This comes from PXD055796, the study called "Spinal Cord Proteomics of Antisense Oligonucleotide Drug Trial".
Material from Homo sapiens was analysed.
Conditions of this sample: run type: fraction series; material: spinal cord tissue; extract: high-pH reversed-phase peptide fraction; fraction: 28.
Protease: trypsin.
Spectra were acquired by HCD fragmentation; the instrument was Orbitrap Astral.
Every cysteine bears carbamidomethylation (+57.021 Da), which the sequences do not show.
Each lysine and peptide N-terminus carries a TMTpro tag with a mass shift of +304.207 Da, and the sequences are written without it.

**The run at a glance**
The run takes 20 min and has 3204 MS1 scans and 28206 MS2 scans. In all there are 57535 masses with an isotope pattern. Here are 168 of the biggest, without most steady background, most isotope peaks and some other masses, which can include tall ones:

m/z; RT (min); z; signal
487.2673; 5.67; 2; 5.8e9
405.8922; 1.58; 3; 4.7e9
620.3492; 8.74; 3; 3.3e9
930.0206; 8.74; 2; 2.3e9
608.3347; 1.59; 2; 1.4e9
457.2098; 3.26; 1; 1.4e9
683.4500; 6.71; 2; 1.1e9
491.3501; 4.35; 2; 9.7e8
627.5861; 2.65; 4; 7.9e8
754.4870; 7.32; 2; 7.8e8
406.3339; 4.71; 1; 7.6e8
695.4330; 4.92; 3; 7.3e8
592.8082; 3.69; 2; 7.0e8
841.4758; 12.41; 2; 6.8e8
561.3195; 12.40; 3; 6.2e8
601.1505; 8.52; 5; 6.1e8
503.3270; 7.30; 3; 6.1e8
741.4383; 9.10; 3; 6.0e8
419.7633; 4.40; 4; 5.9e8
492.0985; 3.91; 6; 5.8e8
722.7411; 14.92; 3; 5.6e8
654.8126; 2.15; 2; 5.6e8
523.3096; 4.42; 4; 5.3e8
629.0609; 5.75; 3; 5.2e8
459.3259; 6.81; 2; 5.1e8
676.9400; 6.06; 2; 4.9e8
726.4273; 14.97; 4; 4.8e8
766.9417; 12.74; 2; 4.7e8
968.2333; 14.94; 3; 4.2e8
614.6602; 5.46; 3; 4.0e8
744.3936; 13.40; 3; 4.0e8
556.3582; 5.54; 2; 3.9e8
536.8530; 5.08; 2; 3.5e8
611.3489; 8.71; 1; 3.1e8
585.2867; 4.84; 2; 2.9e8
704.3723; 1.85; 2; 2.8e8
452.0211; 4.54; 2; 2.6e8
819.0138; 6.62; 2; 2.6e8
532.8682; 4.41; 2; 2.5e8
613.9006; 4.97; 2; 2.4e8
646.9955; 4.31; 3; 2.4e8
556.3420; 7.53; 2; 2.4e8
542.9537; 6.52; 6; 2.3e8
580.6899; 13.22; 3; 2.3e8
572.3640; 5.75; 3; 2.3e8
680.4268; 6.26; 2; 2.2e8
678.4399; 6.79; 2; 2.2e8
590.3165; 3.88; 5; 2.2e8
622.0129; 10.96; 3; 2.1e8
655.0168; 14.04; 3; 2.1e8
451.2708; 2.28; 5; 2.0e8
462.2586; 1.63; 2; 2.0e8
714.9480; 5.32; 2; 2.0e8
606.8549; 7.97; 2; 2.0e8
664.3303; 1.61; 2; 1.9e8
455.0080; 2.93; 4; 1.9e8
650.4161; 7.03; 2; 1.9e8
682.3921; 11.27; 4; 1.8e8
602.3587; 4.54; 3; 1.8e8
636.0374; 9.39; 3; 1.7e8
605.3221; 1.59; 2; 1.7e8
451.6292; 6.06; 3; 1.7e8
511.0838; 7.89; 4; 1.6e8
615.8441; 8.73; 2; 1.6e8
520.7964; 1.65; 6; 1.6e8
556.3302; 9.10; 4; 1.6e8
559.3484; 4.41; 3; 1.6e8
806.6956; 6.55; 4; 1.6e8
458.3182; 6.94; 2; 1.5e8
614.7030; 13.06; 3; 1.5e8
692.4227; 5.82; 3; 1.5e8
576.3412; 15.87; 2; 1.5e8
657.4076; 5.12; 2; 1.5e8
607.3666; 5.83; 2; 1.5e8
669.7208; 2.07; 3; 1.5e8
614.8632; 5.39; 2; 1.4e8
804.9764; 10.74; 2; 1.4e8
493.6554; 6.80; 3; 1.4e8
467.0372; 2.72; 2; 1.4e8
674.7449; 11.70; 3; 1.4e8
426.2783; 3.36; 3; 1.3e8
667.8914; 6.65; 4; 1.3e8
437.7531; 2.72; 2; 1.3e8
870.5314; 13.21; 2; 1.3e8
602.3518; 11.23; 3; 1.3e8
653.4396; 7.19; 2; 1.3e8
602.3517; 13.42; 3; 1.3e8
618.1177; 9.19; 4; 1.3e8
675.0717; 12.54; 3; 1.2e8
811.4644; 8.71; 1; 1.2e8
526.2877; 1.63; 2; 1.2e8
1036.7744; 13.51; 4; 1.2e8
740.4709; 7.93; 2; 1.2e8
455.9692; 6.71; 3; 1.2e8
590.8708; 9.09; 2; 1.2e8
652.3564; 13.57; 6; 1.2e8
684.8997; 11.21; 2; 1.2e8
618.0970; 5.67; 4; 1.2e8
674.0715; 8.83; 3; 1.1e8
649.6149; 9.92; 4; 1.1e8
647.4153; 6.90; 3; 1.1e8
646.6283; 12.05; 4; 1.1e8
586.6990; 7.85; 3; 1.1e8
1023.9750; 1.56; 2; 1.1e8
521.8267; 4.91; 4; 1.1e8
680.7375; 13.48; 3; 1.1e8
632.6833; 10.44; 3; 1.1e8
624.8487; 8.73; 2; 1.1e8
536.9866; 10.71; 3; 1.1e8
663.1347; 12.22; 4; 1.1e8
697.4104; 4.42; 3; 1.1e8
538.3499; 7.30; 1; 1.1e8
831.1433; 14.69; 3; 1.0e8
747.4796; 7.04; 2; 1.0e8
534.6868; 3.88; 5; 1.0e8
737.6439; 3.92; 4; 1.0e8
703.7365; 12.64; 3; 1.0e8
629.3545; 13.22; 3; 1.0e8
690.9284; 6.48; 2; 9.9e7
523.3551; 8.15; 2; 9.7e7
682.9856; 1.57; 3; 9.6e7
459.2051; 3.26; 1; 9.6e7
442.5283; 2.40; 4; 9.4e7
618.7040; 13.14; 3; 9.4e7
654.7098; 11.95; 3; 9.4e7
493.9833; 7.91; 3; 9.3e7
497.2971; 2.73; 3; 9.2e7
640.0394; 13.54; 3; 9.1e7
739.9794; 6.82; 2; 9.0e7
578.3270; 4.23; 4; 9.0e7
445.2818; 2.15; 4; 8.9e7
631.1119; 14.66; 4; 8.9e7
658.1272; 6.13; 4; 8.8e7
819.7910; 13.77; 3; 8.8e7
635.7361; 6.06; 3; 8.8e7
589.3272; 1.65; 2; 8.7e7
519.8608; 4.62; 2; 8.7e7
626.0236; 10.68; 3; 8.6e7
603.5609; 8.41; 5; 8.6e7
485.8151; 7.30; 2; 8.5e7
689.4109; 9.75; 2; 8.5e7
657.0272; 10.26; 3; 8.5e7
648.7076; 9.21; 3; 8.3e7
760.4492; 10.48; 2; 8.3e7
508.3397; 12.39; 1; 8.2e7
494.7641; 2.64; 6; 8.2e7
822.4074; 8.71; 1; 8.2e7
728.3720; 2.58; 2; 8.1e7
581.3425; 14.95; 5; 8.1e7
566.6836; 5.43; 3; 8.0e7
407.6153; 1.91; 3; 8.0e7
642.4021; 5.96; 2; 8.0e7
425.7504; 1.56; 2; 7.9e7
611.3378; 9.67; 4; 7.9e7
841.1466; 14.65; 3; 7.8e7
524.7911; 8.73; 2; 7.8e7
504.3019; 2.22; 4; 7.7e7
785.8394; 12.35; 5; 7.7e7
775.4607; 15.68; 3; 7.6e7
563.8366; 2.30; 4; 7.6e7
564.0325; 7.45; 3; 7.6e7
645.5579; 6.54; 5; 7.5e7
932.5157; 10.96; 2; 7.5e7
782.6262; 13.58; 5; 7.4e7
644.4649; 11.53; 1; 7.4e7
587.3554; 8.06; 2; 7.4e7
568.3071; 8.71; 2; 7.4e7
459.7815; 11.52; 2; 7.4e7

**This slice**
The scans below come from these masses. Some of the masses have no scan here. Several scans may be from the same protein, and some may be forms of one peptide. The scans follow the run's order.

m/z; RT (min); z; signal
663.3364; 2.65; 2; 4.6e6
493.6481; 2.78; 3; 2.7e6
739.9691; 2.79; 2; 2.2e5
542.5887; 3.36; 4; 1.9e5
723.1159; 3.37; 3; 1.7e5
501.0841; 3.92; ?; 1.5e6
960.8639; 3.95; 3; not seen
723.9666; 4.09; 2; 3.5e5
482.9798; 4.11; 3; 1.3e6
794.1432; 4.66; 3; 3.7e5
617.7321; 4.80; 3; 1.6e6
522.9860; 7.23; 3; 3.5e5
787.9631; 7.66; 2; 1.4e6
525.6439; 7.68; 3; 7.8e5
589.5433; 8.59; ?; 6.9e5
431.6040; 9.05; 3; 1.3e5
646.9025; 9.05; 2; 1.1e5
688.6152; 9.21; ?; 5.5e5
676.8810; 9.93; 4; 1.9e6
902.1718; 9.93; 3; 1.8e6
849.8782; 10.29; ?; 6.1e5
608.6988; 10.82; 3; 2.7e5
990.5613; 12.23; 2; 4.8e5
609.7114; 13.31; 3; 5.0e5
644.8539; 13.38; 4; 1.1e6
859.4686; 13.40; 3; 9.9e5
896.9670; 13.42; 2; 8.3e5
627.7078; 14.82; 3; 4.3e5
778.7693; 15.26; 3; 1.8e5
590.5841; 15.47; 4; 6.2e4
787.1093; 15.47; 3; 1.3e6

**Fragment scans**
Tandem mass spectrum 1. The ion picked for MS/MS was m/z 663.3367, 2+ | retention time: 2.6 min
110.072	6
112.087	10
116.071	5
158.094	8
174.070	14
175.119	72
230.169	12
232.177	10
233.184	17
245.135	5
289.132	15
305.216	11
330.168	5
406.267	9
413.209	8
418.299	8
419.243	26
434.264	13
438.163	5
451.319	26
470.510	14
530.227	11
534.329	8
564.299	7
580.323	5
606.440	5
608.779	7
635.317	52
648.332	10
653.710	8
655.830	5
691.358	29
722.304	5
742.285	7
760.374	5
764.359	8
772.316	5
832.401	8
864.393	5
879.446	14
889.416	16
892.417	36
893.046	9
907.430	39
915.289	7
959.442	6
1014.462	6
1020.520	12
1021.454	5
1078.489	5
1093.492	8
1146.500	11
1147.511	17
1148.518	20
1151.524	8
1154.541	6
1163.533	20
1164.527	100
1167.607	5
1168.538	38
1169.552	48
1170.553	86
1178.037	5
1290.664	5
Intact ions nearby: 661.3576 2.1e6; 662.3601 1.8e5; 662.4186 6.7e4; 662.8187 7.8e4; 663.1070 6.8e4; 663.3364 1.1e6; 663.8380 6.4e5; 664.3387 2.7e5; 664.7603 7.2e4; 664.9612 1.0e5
ID: EGAESELMR
Probability correct: 0.99
From: Proenkephalin-B (PDYN, P01213)
Fragment matches: 175.119: y(1), 635.317: y(5), 907.430: b(6), 892.417: y(8), 691.358: b(4), 419.243: y(3), 889.416: b(6)-H2O, 289.132: y(2)-NH3, 1020.520: b(7), 305.216: tag ion, 112.087: imm R-NH3, 764.359: y(6), 158.094: y(1)-NH3, 330.168: internal SEL, 760.374: b(5)-H2O

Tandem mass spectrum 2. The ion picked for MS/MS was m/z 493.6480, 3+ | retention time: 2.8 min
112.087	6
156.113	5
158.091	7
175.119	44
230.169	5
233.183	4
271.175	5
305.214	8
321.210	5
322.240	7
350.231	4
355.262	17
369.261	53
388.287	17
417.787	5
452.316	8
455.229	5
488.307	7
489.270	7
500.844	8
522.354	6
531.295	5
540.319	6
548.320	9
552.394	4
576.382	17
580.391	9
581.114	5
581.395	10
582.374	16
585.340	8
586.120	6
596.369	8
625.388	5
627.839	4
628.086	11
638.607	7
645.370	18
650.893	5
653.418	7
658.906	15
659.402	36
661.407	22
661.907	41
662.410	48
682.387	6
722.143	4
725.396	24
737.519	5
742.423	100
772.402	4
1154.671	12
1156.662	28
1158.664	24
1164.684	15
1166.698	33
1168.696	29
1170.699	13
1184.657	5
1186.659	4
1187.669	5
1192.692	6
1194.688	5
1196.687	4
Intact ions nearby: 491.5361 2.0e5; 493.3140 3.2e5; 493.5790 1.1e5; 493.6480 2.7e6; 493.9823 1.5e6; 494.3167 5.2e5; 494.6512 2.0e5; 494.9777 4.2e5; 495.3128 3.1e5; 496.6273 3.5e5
ID: KPPPYLR
Probability correct: 0.98
From: Ubiquitin/ISG15-conjugating enzyme E2 L6 (UBE2L6, O14933)
Fragment matches: 742.423: y(6), 369.261: b(1)^2+, 175.119: y(1), 725.396: y(6)-NH3, 645.370: y(5), 548.320: y(4), 305.214: tag ion, 596.369: b(5)^2+, 158.091: y(1)-NH3, 112.087: imm R-NH3, 417.787: b(2)^2+, 737.519: b(1), 271.175: y(2)-NH3, 455.229: internal PPPY, 531.295: y(4)-NH3

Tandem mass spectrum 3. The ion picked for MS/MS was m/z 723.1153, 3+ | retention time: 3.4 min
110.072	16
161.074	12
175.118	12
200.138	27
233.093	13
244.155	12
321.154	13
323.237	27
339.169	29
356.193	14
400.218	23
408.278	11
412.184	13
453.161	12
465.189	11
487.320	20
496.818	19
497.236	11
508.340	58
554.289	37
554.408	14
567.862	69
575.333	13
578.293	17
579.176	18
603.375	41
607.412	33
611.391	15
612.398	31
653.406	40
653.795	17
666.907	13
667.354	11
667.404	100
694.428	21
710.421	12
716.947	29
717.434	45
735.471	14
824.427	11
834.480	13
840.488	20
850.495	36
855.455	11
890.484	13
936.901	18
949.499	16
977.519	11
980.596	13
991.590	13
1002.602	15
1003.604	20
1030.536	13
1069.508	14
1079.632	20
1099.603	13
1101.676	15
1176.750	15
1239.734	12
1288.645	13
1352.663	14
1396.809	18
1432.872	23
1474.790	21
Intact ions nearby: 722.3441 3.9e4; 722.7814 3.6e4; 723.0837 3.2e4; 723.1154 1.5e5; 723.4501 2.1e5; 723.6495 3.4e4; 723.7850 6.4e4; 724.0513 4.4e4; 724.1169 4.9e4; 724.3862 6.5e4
ID: KTGPAAAQVQVGK
Probability correct: 0.99
From: Treacle protein (TCOF1, Q13428)
Fragment matches: 667.404: b(8)^2+, 567.862: b(6)^2+, 508.340: y(2), 717.434: parent-NH3^3+, 603.375: b(7)^2+, 850.495: b(12)-NH3^2+, 607.412: y(3), 716.947: b(9)^2+, 1432.872: b(9), 496.818: b(4)^2+, 735.471: y(4), 356.193: internal QVQ

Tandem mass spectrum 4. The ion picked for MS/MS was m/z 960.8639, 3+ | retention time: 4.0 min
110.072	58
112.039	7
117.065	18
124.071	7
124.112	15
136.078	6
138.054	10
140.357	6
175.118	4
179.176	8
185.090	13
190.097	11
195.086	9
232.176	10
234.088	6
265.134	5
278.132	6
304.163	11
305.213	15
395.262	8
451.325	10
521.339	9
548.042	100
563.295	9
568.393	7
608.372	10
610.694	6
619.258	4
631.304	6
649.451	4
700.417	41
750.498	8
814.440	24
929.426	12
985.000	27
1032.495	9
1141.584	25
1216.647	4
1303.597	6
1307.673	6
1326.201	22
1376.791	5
ID: no confident match

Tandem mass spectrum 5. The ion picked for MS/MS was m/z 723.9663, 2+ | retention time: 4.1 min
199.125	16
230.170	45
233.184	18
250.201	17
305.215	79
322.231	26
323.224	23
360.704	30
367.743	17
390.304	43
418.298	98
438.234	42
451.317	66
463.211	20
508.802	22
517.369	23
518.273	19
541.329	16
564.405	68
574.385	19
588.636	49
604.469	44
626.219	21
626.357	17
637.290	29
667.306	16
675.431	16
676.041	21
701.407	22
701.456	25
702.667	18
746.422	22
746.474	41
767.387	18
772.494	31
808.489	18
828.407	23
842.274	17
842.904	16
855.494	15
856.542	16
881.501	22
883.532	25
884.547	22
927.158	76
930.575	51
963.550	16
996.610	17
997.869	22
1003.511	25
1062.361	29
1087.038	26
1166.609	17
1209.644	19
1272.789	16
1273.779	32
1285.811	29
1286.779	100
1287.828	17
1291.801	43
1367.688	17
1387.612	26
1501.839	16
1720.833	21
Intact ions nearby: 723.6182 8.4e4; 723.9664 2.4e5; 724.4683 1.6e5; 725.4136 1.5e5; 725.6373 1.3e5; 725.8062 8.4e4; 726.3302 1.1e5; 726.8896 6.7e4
ID: LVGTAHLK
Probability correct: 0.99
From: Coiled-coil and C2 domain-containing protein 1B (CC2D1B, Q5T0F9)
Fragment matches: 418.298: b(1), 305.215: tag ion, 564.405: y(2), 451.317: y(1), 930.575: y(6), 390.304: a(1), 746.474: b(5), 772.494: y(4), 701.456: y(3), 883.532: b(6), 517.369: b(2), 574.385: b(3), 996.610: b(7), 675.431: b(4)

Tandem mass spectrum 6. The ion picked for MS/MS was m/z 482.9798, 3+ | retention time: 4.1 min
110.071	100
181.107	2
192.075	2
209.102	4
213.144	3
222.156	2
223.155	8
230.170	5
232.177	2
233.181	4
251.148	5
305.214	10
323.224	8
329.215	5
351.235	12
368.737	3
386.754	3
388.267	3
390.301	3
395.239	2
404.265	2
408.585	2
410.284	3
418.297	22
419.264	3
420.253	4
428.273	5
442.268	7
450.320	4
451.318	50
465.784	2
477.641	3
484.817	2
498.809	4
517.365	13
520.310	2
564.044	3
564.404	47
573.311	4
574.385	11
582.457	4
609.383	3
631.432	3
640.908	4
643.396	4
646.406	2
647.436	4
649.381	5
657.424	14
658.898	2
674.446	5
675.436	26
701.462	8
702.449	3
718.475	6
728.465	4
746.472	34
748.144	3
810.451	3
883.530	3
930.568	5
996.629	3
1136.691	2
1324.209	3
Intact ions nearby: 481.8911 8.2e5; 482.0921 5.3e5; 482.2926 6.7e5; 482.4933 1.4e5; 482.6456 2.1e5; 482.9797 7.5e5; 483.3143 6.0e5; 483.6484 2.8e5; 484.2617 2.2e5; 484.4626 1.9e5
Same neutral mass as scan 5, at another charge and at about the same time. The peaks in common include that scan's b(3), b(4), b(5), b(6), y(1), y(2), y(3) and y(6).
ID: LVGTAHLK
Probability correct: 0.99
From: Coiled-coil and C2 domain-containing protein 1B (CC2D1B, Q5T0F9)
Fragment matches: 110.071: imm H, 451.318: y(1), 564.404: y(2), 746.472: b(5), 675.436: b(4), 418.297: b(1), 657.424: b(4)-H2O, 517.365: b(2), 351.235: y(3)^2+, 574.385: b(3), 305.214: tag ion, 701.462: y(3), 223.155: internal HL-CO, 442.268: b(6)^2+, 718.475: a(5), 428.273: y(5)-H2O^2+, 251.148: internal HL, 930.568: y(6), 498.809: b(7)^2+, 728.465: b(5)-H2O, 647.436: a(4), 209.102: internal AH, 390.301: a(1), 883.530: b(6), 386.754: y(4)^2+, 181.107: internal AH-CO, 465.784: y(6)^2+

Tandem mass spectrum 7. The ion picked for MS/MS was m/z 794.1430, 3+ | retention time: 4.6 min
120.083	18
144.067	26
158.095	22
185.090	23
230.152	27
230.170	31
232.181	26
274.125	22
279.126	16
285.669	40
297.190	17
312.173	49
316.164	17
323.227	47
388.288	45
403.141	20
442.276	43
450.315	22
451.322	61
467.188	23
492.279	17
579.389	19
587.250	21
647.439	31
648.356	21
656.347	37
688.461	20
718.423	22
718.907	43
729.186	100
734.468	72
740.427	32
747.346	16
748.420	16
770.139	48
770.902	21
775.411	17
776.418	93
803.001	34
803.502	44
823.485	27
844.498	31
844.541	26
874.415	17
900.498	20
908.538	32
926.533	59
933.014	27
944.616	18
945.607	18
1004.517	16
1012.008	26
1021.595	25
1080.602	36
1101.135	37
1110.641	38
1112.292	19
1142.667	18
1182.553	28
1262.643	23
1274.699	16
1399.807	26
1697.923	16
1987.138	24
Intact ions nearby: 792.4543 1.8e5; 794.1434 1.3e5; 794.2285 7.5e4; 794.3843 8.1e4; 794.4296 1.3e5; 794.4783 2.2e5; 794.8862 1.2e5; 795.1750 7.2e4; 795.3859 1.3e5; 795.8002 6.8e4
ID: QSQQPMKPISPVK
Probability correct: 0.99
From: TP53-binding protein 1 (TP53BP1, Q12888)
Fragment matches: 776.418: b(4), 734.468: y(4), 451.322: y(1), 803.502: y(9)^2+ M+1, 718.907: b(7)^2+, 803.001: y(9)^2+, 647.439: y(3), 648.356: b(3), 944.616: y(6), 748.420: a(4), 1004.517: b(6)

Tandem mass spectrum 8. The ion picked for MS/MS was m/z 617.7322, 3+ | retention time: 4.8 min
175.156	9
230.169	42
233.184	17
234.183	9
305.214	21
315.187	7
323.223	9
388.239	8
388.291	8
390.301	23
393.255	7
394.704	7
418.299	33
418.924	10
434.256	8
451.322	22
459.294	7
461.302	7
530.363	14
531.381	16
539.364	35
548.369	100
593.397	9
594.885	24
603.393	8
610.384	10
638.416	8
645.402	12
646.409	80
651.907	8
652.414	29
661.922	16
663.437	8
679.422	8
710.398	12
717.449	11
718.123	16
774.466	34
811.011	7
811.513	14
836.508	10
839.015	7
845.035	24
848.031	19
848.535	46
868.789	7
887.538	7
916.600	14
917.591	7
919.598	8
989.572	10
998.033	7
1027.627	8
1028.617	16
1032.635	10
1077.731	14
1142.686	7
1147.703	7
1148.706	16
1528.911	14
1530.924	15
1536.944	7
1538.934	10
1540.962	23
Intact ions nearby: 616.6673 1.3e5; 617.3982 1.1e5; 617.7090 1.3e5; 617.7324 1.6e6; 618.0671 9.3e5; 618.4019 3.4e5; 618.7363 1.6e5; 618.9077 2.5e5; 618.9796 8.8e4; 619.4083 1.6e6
ID: LLDQPKPK
Probability correct: 0.99
From: FERM, ARHGEF and pleckstrin domain-containing protein 2 (FARP2, O94887)
Fragment matches: 548.369: y(2), 646.409: b(3), 539.364: y(4)^2+, 774.466: b(4), 418.299: b(1), 652.414: b(6)^2+, 594.885: y(5)-NH3^2+, 390.301: a(1), 451.322: y(1), 305.214: tag ion, 531.381: b(2), 1077.731: y(4), 530.363: y(2)-H2O, 717.449: y(7)^2+, 603.393: y(5)^2+, 651.907: y(6)-H2O^2+

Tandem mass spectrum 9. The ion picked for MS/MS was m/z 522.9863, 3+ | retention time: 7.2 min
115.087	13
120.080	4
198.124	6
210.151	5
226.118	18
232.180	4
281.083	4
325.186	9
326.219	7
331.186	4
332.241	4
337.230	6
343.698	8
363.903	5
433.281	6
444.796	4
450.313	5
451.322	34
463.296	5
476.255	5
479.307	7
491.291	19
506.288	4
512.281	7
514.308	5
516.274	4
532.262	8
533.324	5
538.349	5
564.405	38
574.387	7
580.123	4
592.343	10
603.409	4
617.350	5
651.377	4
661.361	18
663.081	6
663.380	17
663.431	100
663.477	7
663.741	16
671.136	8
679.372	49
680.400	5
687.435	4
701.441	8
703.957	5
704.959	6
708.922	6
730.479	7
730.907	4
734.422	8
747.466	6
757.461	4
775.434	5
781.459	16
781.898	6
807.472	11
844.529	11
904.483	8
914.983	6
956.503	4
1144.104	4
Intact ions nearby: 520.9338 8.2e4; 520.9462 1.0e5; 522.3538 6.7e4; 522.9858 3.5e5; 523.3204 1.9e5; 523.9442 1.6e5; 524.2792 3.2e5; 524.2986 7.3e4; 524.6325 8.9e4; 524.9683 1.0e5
ID: WTSPQVIK
Probability correct: 0.99
From: Delta-1-pyrroline-5-carboxylate dehydrogenase, mitochondrial (ALDH4A1, P30038)
Fragment matches: 679.372: b(3), 564.405: y(2), 451.322: y(1), 491.291: b(1), 661.361: b(3)-H2O, 592.343: b(2), 325.186: internal PQV, 904.483: b(5), 479.307: y(6)-H2O^2+, 663.477: y(3), 463.296: a(1), 651.377: a(3), 444.796: y(5)^2+, 332.241: y(3)^2+

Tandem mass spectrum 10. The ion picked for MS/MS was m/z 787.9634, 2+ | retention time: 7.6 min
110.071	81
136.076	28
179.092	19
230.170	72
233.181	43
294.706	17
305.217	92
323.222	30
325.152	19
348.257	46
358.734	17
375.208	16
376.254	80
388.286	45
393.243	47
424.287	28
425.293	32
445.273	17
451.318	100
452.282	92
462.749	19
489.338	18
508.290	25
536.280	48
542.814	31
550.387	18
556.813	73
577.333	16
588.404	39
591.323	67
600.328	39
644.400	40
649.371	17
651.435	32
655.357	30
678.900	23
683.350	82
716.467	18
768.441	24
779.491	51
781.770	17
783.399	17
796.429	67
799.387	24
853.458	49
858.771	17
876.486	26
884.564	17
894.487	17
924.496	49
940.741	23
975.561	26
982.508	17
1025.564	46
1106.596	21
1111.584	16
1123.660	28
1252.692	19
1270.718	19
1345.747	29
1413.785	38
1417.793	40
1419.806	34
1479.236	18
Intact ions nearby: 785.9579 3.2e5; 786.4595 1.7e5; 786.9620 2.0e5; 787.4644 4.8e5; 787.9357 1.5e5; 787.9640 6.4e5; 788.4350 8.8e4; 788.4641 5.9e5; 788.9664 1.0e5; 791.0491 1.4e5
ID: ACFLGATVK
Probability correct: 0.99
From: L-2-hydroxyglutarate dehydrogenase, mitochondrial (L2HGDH, Q9H9P8)
Fragment matches: 451.318: y(1), 683.350: b(3), 376.254: b(1), 796.429: b(4), 779.491: y(5), 853.458: b(5), 924.496: b(6), 536.280: b(2), 348.257: a(1), 651.435: y(3), 655.357: a(3), 508.290: a(2), 768.441: a(4), 1106.596: b(8)-H2O, 550.387: y(2)

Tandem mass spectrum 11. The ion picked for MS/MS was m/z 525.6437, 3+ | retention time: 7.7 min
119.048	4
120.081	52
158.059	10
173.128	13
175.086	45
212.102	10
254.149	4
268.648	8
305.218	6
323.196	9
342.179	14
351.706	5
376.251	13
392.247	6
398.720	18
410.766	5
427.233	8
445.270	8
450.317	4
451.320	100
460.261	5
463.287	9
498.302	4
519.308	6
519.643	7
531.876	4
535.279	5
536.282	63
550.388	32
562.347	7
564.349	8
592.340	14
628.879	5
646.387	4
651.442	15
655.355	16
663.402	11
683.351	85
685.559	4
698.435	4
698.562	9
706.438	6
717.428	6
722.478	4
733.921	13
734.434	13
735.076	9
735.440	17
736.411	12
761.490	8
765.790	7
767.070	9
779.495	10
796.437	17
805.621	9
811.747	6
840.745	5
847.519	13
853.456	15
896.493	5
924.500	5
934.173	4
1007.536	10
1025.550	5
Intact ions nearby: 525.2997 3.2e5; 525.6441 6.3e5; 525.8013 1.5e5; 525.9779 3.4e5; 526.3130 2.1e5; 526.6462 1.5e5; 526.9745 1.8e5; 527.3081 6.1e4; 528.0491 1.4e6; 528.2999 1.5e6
The same neutral mass as scan 10, in a different charge state and at about the same time. Recurring here: that scan's b(3), b(4), b(5), b(6), y(1), y(2), y(3) and y(5).
ID: ACFLGATVK
Probability correct: 0.99
From: L-2-hydroxyglutarate dehydrogenase, mitochondrial (L2HGDH, Q9H9P8)
Fragment matches: 451.320: y(1), 683.351: b(3), 536.282: b(2), 120.081: imm F, 550.388: y(2), 796.437: b(4), 655.355: a(3), 853.456: b(5), 651.442: y(3), 376.251: b(1), 1007.536: b(7)-H2O, 779.495: y(5), 761.490: y(5)-H2O, 519.643: parent-H2O^3+, 924.500: b(6), 1025.550: b(7), 896.493: a(6), 722.478: y(4)

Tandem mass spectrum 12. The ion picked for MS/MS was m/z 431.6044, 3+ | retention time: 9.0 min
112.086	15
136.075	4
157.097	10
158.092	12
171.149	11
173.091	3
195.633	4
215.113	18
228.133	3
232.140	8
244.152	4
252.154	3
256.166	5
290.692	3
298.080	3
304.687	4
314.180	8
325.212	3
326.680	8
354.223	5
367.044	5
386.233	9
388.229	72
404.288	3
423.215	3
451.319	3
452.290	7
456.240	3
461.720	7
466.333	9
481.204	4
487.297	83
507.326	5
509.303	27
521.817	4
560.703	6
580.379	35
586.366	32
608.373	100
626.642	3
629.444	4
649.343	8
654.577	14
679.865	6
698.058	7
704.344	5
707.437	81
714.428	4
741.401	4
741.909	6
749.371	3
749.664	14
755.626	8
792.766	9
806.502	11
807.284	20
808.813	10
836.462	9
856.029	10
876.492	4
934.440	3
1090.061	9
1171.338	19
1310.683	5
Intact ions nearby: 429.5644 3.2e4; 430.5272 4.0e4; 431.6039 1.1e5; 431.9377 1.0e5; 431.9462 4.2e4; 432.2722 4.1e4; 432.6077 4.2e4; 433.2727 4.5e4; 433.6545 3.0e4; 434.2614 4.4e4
ID: FGVVVVGVGR
Probability correct: 0.99
From: Biliverdin reductase A (BLVRA, P53004)
Fragment matches: 608.373: b(3), 487.297: y(5), 707.437: b(4), 388.229: y(4), 580.379: a(3), 586.366: y(6), 509.303: b(2), 215.113: y(2)-NH3, 112.086: imm R-NH3, 158.092: y(1)-NH3, 806.502: b(5), 157.097: internal GV, 314.180: y(3)-NH3, 232.140: y(2), 256.166: internal GVV, 244.152: y(5)^2+

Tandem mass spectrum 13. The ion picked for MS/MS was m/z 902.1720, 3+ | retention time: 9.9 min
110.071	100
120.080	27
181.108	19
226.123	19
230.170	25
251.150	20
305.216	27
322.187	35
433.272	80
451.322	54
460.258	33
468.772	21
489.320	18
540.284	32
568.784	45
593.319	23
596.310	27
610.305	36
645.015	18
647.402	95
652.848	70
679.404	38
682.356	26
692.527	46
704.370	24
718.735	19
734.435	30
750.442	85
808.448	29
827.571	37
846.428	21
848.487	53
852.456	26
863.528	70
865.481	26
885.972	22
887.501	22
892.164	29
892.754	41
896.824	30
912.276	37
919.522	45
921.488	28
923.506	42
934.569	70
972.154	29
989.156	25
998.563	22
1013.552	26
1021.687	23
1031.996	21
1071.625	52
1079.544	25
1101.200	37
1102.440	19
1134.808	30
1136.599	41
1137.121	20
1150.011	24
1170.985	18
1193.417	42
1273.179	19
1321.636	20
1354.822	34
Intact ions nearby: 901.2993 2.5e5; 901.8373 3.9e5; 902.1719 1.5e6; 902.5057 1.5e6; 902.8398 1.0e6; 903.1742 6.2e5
ID: QTISNACGTIGLIHAIANNK
Probability correct: 0.99
From: Ubiquitin carboxyl-terminal hydrolase isozyme L3 (UCHL3, P15374)
Fragment matches: 110.071: imm H, 647.402: b(3), 750.442: y(4), 433.272: b(1), 934.569: y(6), 863.528: y(5), 451.322: y(1), 848.487: b(5), 1071.625: y(7), 919.522: b(6), 679.404: y(3), 322.187: internal IHA, 1354.822: y(10), 734.435: b(4), 921.488: b(15)^2+, 305.216: tag ion, 1013.552: b(17)^2+, 1079.544: b(7), 885.972: b(14)^2+, 251.150: internal IH

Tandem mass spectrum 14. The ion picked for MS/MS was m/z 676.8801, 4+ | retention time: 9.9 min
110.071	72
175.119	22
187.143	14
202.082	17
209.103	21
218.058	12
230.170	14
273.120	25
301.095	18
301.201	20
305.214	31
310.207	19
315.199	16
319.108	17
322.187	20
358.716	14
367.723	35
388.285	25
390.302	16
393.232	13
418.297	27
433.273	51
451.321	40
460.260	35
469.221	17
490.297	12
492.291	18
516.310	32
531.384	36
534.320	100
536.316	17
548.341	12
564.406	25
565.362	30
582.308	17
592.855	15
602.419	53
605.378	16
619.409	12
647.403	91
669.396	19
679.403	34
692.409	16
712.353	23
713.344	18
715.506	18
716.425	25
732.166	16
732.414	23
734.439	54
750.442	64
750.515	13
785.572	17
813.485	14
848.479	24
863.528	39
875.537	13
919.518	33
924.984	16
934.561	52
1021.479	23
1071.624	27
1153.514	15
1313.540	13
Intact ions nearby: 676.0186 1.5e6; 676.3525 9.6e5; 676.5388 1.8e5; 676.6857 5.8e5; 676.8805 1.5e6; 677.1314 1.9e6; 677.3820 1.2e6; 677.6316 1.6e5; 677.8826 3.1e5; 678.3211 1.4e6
The same neutral mass as scan 13, at another charge and at about the same time. Recurring here: scan 13's b(5), b(6), y(1), y(3), y(4), y(5), y(6) and y(7).
ID: QTISNACGTIGLIHAIANNK
Probability correct: 0.99
From: Ubiquitin carboxyl-terminal hydrolase isozyme L3 (UCHL3, P15374)
Fragment matches: 534.320: b(2), 647.403: b(3), 110.071: imm H, 750.442: y(4), 734.439: b(4), 934.561: y(6), 433.273: b(1), 451.321: y(1), 863.528: y(5), 679.403: y(3), 919.518: b(6), 516.310: b(2)-H2O, 305.214: tag ion, 565.362: y(2), 1071.624: y(7), 716.425: b(4)-H2O, 273.120: internal SNA, 848.479: b(5), 209.103: internal HA, 322.187: internal IHA, 669.396: y(10)-NH3^2+, 301.095: internal CGT-H2O, 536.316: y(7)^2+, 202.082: internal SN, 319.108: internal CGT, 592.855: y(8)^2+, 813.485: y(13)^2+, 619.409: a(3), 548.341: y(2)-NH3, 218.058: internal CG
Probably mixed in: ILALCMGNHELYMR [z=3] - 175.119: y(1), 469.221: y(3), 531.384: b(2), 582.308: y(4), 602.419: b(3), 715.506: b(4), 875.537: b(5)

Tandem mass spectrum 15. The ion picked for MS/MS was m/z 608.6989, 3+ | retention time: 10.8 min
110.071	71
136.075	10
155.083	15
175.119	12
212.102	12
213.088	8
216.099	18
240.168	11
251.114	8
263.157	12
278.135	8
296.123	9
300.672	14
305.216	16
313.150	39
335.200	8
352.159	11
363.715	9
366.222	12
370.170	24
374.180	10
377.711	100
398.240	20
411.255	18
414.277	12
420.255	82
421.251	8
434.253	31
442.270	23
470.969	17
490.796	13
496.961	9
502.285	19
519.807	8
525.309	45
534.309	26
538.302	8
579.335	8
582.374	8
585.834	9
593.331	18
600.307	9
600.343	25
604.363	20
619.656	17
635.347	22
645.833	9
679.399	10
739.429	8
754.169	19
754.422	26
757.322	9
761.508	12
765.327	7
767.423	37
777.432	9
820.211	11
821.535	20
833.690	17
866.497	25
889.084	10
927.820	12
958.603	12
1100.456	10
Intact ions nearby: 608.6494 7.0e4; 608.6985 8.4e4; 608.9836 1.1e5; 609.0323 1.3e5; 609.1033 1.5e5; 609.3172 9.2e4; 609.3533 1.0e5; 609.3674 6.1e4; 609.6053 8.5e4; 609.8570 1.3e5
ID: LADYVHSLGLK
Probability correct: 0.30
From: Alpha-N-acetylgalactosaminidase (NAGA, P17050), if the peptide is right
Fragment matches: 110.071: imm H, 767.423: b(4), 866.497: b(5), 604.363: b(3), 821.535: y(5), 502.285: b(6)^2+, 593.331: b(8)-H2O^2+, 305.216: tag ion, 958.603: y(6), 136.075: imm Y, 739.429: a(4)

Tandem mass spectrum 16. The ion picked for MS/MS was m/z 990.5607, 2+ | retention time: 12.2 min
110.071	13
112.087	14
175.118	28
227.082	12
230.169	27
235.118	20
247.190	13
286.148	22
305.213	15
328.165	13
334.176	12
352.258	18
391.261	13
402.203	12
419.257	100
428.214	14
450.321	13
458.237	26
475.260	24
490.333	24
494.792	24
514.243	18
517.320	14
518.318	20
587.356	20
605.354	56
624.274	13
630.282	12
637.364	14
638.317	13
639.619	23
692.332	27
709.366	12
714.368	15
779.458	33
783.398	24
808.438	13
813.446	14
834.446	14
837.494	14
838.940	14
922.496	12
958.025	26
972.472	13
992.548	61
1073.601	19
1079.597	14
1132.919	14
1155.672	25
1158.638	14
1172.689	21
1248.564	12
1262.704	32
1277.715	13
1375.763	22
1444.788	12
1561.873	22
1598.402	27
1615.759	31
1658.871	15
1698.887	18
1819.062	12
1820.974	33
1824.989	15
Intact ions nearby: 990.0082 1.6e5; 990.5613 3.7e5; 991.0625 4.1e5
ID: NVSLGNVLAVAYATQR
Probability correct: 0.99
From: Dipeptidyl peptidase 3 (DPP3, Q9NY33)
Fragment matches: 419.257: b(1), 992.548: y(9), 605.354: b(3), 1262.704: y(12), 175.118: y(1), 692.332: y(6)-NH3, 458.237: y(4)-NH3, 1155.672: b(9)-NH3, 475.260: y(4), 490.333: a(2), 1375.763: y(13), 286.148: y(2)-NH3, 1561.873: y(15), 1172.689: b(9), 518.318: b(2), 587.356: b(3)-H2O, 1073.601: y(10)-H2O, 305.213: tag ion, 112.087: imm R-NH3, 808.438: y(7), 391.261: a(1), 638.317: y(5), 709.366: y(6), 1444.788: y(14)-H2O, 334.176: internal VAY

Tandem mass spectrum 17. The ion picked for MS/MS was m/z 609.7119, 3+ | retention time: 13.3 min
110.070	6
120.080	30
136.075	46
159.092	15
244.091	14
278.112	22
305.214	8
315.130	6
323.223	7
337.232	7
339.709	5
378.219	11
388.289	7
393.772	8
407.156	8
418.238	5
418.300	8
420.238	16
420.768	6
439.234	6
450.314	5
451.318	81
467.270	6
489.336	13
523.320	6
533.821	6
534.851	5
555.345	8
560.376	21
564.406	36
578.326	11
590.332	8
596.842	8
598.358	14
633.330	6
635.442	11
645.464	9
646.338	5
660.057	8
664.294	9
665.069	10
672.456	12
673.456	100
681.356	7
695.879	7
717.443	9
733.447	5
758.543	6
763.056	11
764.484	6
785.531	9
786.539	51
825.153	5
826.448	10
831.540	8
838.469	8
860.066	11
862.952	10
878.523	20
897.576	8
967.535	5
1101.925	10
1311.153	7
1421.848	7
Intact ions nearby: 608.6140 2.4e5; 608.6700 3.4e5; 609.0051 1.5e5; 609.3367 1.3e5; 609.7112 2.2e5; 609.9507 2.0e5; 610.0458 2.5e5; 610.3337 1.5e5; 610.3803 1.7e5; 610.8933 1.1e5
ID: ALALIYNEALK
Probability correct: 0.98
From: Protein S100-A6 (S100A6, P06703)
Fragment matches: 673.456: b(4), 451.318: y(1), 786.539: b(5), 136.075: imm Y, 564.406: y(2), 278.112: internal YN, 560.376: b(3), 878.523: y(5), 244.091: internal NE, 489.336: b(2), 635.442: y(3), 717.443: y(10)-H2O^2+, 645.464: a(4), 305.214: tag ion, 407.156: internal YNE, 764.484: y(4), 758.543: a(5), 315.130: internal NEA

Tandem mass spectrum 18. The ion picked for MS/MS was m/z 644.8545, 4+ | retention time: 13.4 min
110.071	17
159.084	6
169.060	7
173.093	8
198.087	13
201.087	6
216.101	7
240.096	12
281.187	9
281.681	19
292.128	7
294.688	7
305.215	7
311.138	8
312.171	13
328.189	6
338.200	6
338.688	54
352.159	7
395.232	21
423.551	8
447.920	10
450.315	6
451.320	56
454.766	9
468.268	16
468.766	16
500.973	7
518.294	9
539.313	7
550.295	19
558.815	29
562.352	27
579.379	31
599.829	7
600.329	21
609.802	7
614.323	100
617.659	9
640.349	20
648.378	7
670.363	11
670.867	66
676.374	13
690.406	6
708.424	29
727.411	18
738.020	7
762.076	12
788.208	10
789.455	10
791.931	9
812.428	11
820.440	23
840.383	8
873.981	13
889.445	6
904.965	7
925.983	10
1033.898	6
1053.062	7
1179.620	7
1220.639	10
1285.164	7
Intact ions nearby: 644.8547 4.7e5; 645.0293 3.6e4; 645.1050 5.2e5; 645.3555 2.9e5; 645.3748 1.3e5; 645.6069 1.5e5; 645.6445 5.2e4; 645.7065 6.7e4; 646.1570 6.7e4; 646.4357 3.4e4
ID: SFHIFYQLIEGASAEQK
Probability correct: 0.99
From: Unconventional myosin-Ie (MYO1E, Q12965)
Fragment matches: 614.323: b(7)^2+, 670.867: b(8)^2+, 451.320: y(1), 338.688: b(3)^2+, 579.379: y(2), 708.424: y(3), 562.352: y(2)-NH3, 820.440: b(11)^2+, 395.232: b(4)^2+, 640.349: parent-H2O^4+, 550.295: b(6)^2+, 281.681: y(2)-NH3^2+, 727.411: b(9)^2+, 110.071: imm H, 468.766: b(5)^2+, 676.374: b(3), 812.428: y(12)-NH3^2+, 925.983: b(14)-H2O^2+, 789.455: b(4), 791.931: b(10)^2+, 518.294: internal YQLI, 311.138: internal FY, 173.093: internal AE-CO, 648.378: a(3), 539.313: b(2), 292.128: internal YQ, 305.215: tag ion, 201.087: internal AE, 690.406: y(3)-H2O

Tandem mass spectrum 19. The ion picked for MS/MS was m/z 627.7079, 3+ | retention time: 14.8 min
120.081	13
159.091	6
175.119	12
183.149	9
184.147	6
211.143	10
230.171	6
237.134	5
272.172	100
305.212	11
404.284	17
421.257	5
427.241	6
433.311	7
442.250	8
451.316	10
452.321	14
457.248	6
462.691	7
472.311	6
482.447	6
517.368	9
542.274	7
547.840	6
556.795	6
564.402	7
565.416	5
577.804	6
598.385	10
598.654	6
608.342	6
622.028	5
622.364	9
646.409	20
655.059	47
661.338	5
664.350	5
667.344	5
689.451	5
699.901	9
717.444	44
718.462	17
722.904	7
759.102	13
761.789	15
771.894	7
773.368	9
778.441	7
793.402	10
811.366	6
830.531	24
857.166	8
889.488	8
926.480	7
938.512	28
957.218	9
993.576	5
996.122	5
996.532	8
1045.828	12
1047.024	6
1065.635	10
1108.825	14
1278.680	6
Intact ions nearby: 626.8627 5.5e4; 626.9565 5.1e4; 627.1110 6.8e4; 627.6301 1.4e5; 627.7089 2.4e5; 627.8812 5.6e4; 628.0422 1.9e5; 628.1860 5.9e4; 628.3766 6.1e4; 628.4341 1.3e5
ID: VLEAILPLVQNDPR
Probability correct: 0.99
From: Rap guanine nucleotide exchange factor 1 (RAPGEF1, Q13905)
Fragment matches: 272.172: y(2), 717.444: b(4), 938.512: y(8), 830.531: b(5), 646.409: b(3), 404.284: b(1), 175.119: y(1), 305.212: tag ion, 622.364: parent-NH3^3+ M+1, 517.368: b(2), 622.028: parent-NH3^3+, 667.344: internal PLVQND, 689.451: a(4)

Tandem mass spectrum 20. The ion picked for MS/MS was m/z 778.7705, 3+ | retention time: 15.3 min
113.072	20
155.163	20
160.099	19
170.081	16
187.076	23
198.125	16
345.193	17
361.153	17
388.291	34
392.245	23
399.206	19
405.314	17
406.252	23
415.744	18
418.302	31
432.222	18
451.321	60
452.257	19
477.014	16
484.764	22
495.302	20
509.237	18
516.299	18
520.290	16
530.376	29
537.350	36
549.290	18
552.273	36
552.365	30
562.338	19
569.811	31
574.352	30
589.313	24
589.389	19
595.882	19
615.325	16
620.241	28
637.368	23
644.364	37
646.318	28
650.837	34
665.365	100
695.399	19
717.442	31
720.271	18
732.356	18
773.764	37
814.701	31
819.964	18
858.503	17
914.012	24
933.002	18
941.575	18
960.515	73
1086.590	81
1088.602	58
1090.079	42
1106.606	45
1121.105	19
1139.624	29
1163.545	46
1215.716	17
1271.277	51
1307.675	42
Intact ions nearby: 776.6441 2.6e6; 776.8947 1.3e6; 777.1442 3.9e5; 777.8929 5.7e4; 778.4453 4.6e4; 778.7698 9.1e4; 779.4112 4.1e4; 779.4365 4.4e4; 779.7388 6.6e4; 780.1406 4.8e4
ID: none found

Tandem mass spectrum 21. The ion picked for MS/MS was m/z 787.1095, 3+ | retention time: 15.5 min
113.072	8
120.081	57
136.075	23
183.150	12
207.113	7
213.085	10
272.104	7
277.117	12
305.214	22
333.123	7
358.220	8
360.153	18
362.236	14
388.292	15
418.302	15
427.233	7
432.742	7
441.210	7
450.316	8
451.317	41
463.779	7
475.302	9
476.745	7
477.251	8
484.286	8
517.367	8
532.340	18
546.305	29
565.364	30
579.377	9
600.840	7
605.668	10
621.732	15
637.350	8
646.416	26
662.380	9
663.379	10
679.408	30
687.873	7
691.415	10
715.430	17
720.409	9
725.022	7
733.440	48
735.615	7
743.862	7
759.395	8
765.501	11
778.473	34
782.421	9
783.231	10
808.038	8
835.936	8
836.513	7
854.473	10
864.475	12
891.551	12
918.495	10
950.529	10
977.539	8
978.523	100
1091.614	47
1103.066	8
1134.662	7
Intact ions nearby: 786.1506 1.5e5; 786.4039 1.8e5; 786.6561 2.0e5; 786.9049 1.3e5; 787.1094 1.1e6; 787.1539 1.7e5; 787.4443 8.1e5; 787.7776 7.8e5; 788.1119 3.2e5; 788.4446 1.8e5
ID: LVESMNIFETIVNNK
Probability correct: 0.99
From: Guanine nucleotide-binding protein subunit alpha-12 (GNA12, Q03113)
Fragment matches: 978.523: b(6), 120.081: imm F, 733.440: b(4), 1091.614: b(7), 451.317: y(1), 778.473: y(4), 679.408: y(3), 565.364: y(2), 646.416: b(3), 305.214: tag ion, 715.430: b(4)-H2O, 418.302: b(1), 864.475: b(5), 277.117: internal FE, 891.551: y(5), 691.415: y(9)^2+, 950.529: a(6), 662.380: y(3)-NH3, 517.367: b(2), 333.123: internal SMN

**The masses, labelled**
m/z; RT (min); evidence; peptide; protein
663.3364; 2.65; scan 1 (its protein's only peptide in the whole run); EGAESELMR; PDYN (rests on one peptide)
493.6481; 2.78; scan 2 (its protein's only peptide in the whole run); KPPPYLR; UBE2L6 (rests on one peptide)
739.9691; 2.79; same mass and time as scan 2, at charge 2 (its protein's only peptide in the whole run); KPPPYLR; UBE2L6 (rests on one peptide)
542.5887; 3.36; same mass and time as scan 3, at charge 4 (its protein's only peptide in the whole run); KTGPAAAQVQVGK; TCOF1 (rests on one peptide)
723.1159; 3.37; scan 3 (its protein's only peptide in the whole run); KTGPAAAQVQVGK; TCOF1 (rests on one peptide)
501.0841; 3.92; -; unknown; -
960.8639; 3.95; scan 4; unknown; -
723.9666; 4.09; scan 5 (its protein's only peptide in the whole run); LVGTAHLK; CC2D1B (rests on one peptide)
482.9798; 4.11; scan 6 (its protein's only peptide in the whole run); LVGTAHLK; CC2D1B (rests on one peptide)
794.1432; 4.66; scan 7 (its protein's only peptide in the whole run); QSQQPMKPISPVK; TP53BP1 (rests on one peptide)
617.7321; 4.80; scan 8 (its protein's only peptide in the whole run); LLDQPKPK; FARP2 (rests on one peptide)
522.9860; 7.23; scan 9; WTSPQVIK; ALDH4A1
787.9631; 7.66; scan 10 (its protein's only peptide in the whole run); ACFLGATVK; L2HGDH (rests on one peptide)
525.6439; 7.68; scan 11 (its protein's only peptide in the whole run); ACFLGATVK; L2HGDH (rests on one peptide)
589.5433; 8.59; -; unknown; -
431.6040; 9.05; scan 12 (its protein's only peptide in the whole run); FGVVVVGVGR; BLVRA (rests on one peptide)
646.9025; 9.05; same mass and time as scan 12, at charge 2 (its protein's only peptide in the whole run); FGVVVVGVGR; BLVRA (rests on one peptide)
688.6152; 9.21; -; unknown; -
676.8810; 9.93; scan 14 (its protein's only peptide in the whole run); QTISNACGTIGLIHAIANNK; UCHL3 (rests on one peptide)
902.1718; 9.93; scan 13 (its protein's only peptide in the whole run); QTISNACGTIGLIHAIANNK; UCHL3 (rests on one peptide)
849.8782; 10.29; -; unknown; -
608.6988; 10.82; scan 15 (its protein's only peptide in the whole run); LADYVHSLGLK (only a guess); NAGA, if the peptide is right (rests on one peptide)
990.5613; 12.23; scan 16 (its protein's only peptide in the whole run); NVSLGNVLAVAYATQR; DPP3 (rests on one peptide)
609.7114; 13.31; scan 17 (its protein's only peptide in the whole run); ALALIYNEALK; S100A6 (rests on one peptide)
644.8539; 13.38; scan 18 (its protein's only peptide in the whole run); SFHIFYQLIEGASAEQK; MYO1E (rests on one peptide)
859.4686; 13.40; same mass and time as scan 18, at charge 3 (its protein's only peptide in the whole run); SFHIFYQLIEGASAEQK; MYO1E (rests on one peptide)
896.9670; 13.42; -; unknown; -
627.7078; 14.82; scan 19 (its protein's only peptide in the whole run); VLEAILPLVQNDPR; RAPGEF1 (rests on one peptide)
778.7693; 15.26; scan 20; unknown; -
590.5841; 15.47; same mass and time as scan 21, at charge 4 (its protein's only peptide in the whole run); LVESMNIFETIVNNK; GNA12 (rests on one peptide)
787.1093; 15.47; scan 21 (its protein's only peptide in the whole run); LVESMNIFETIVNNK; GNA12 (rests on one peptide)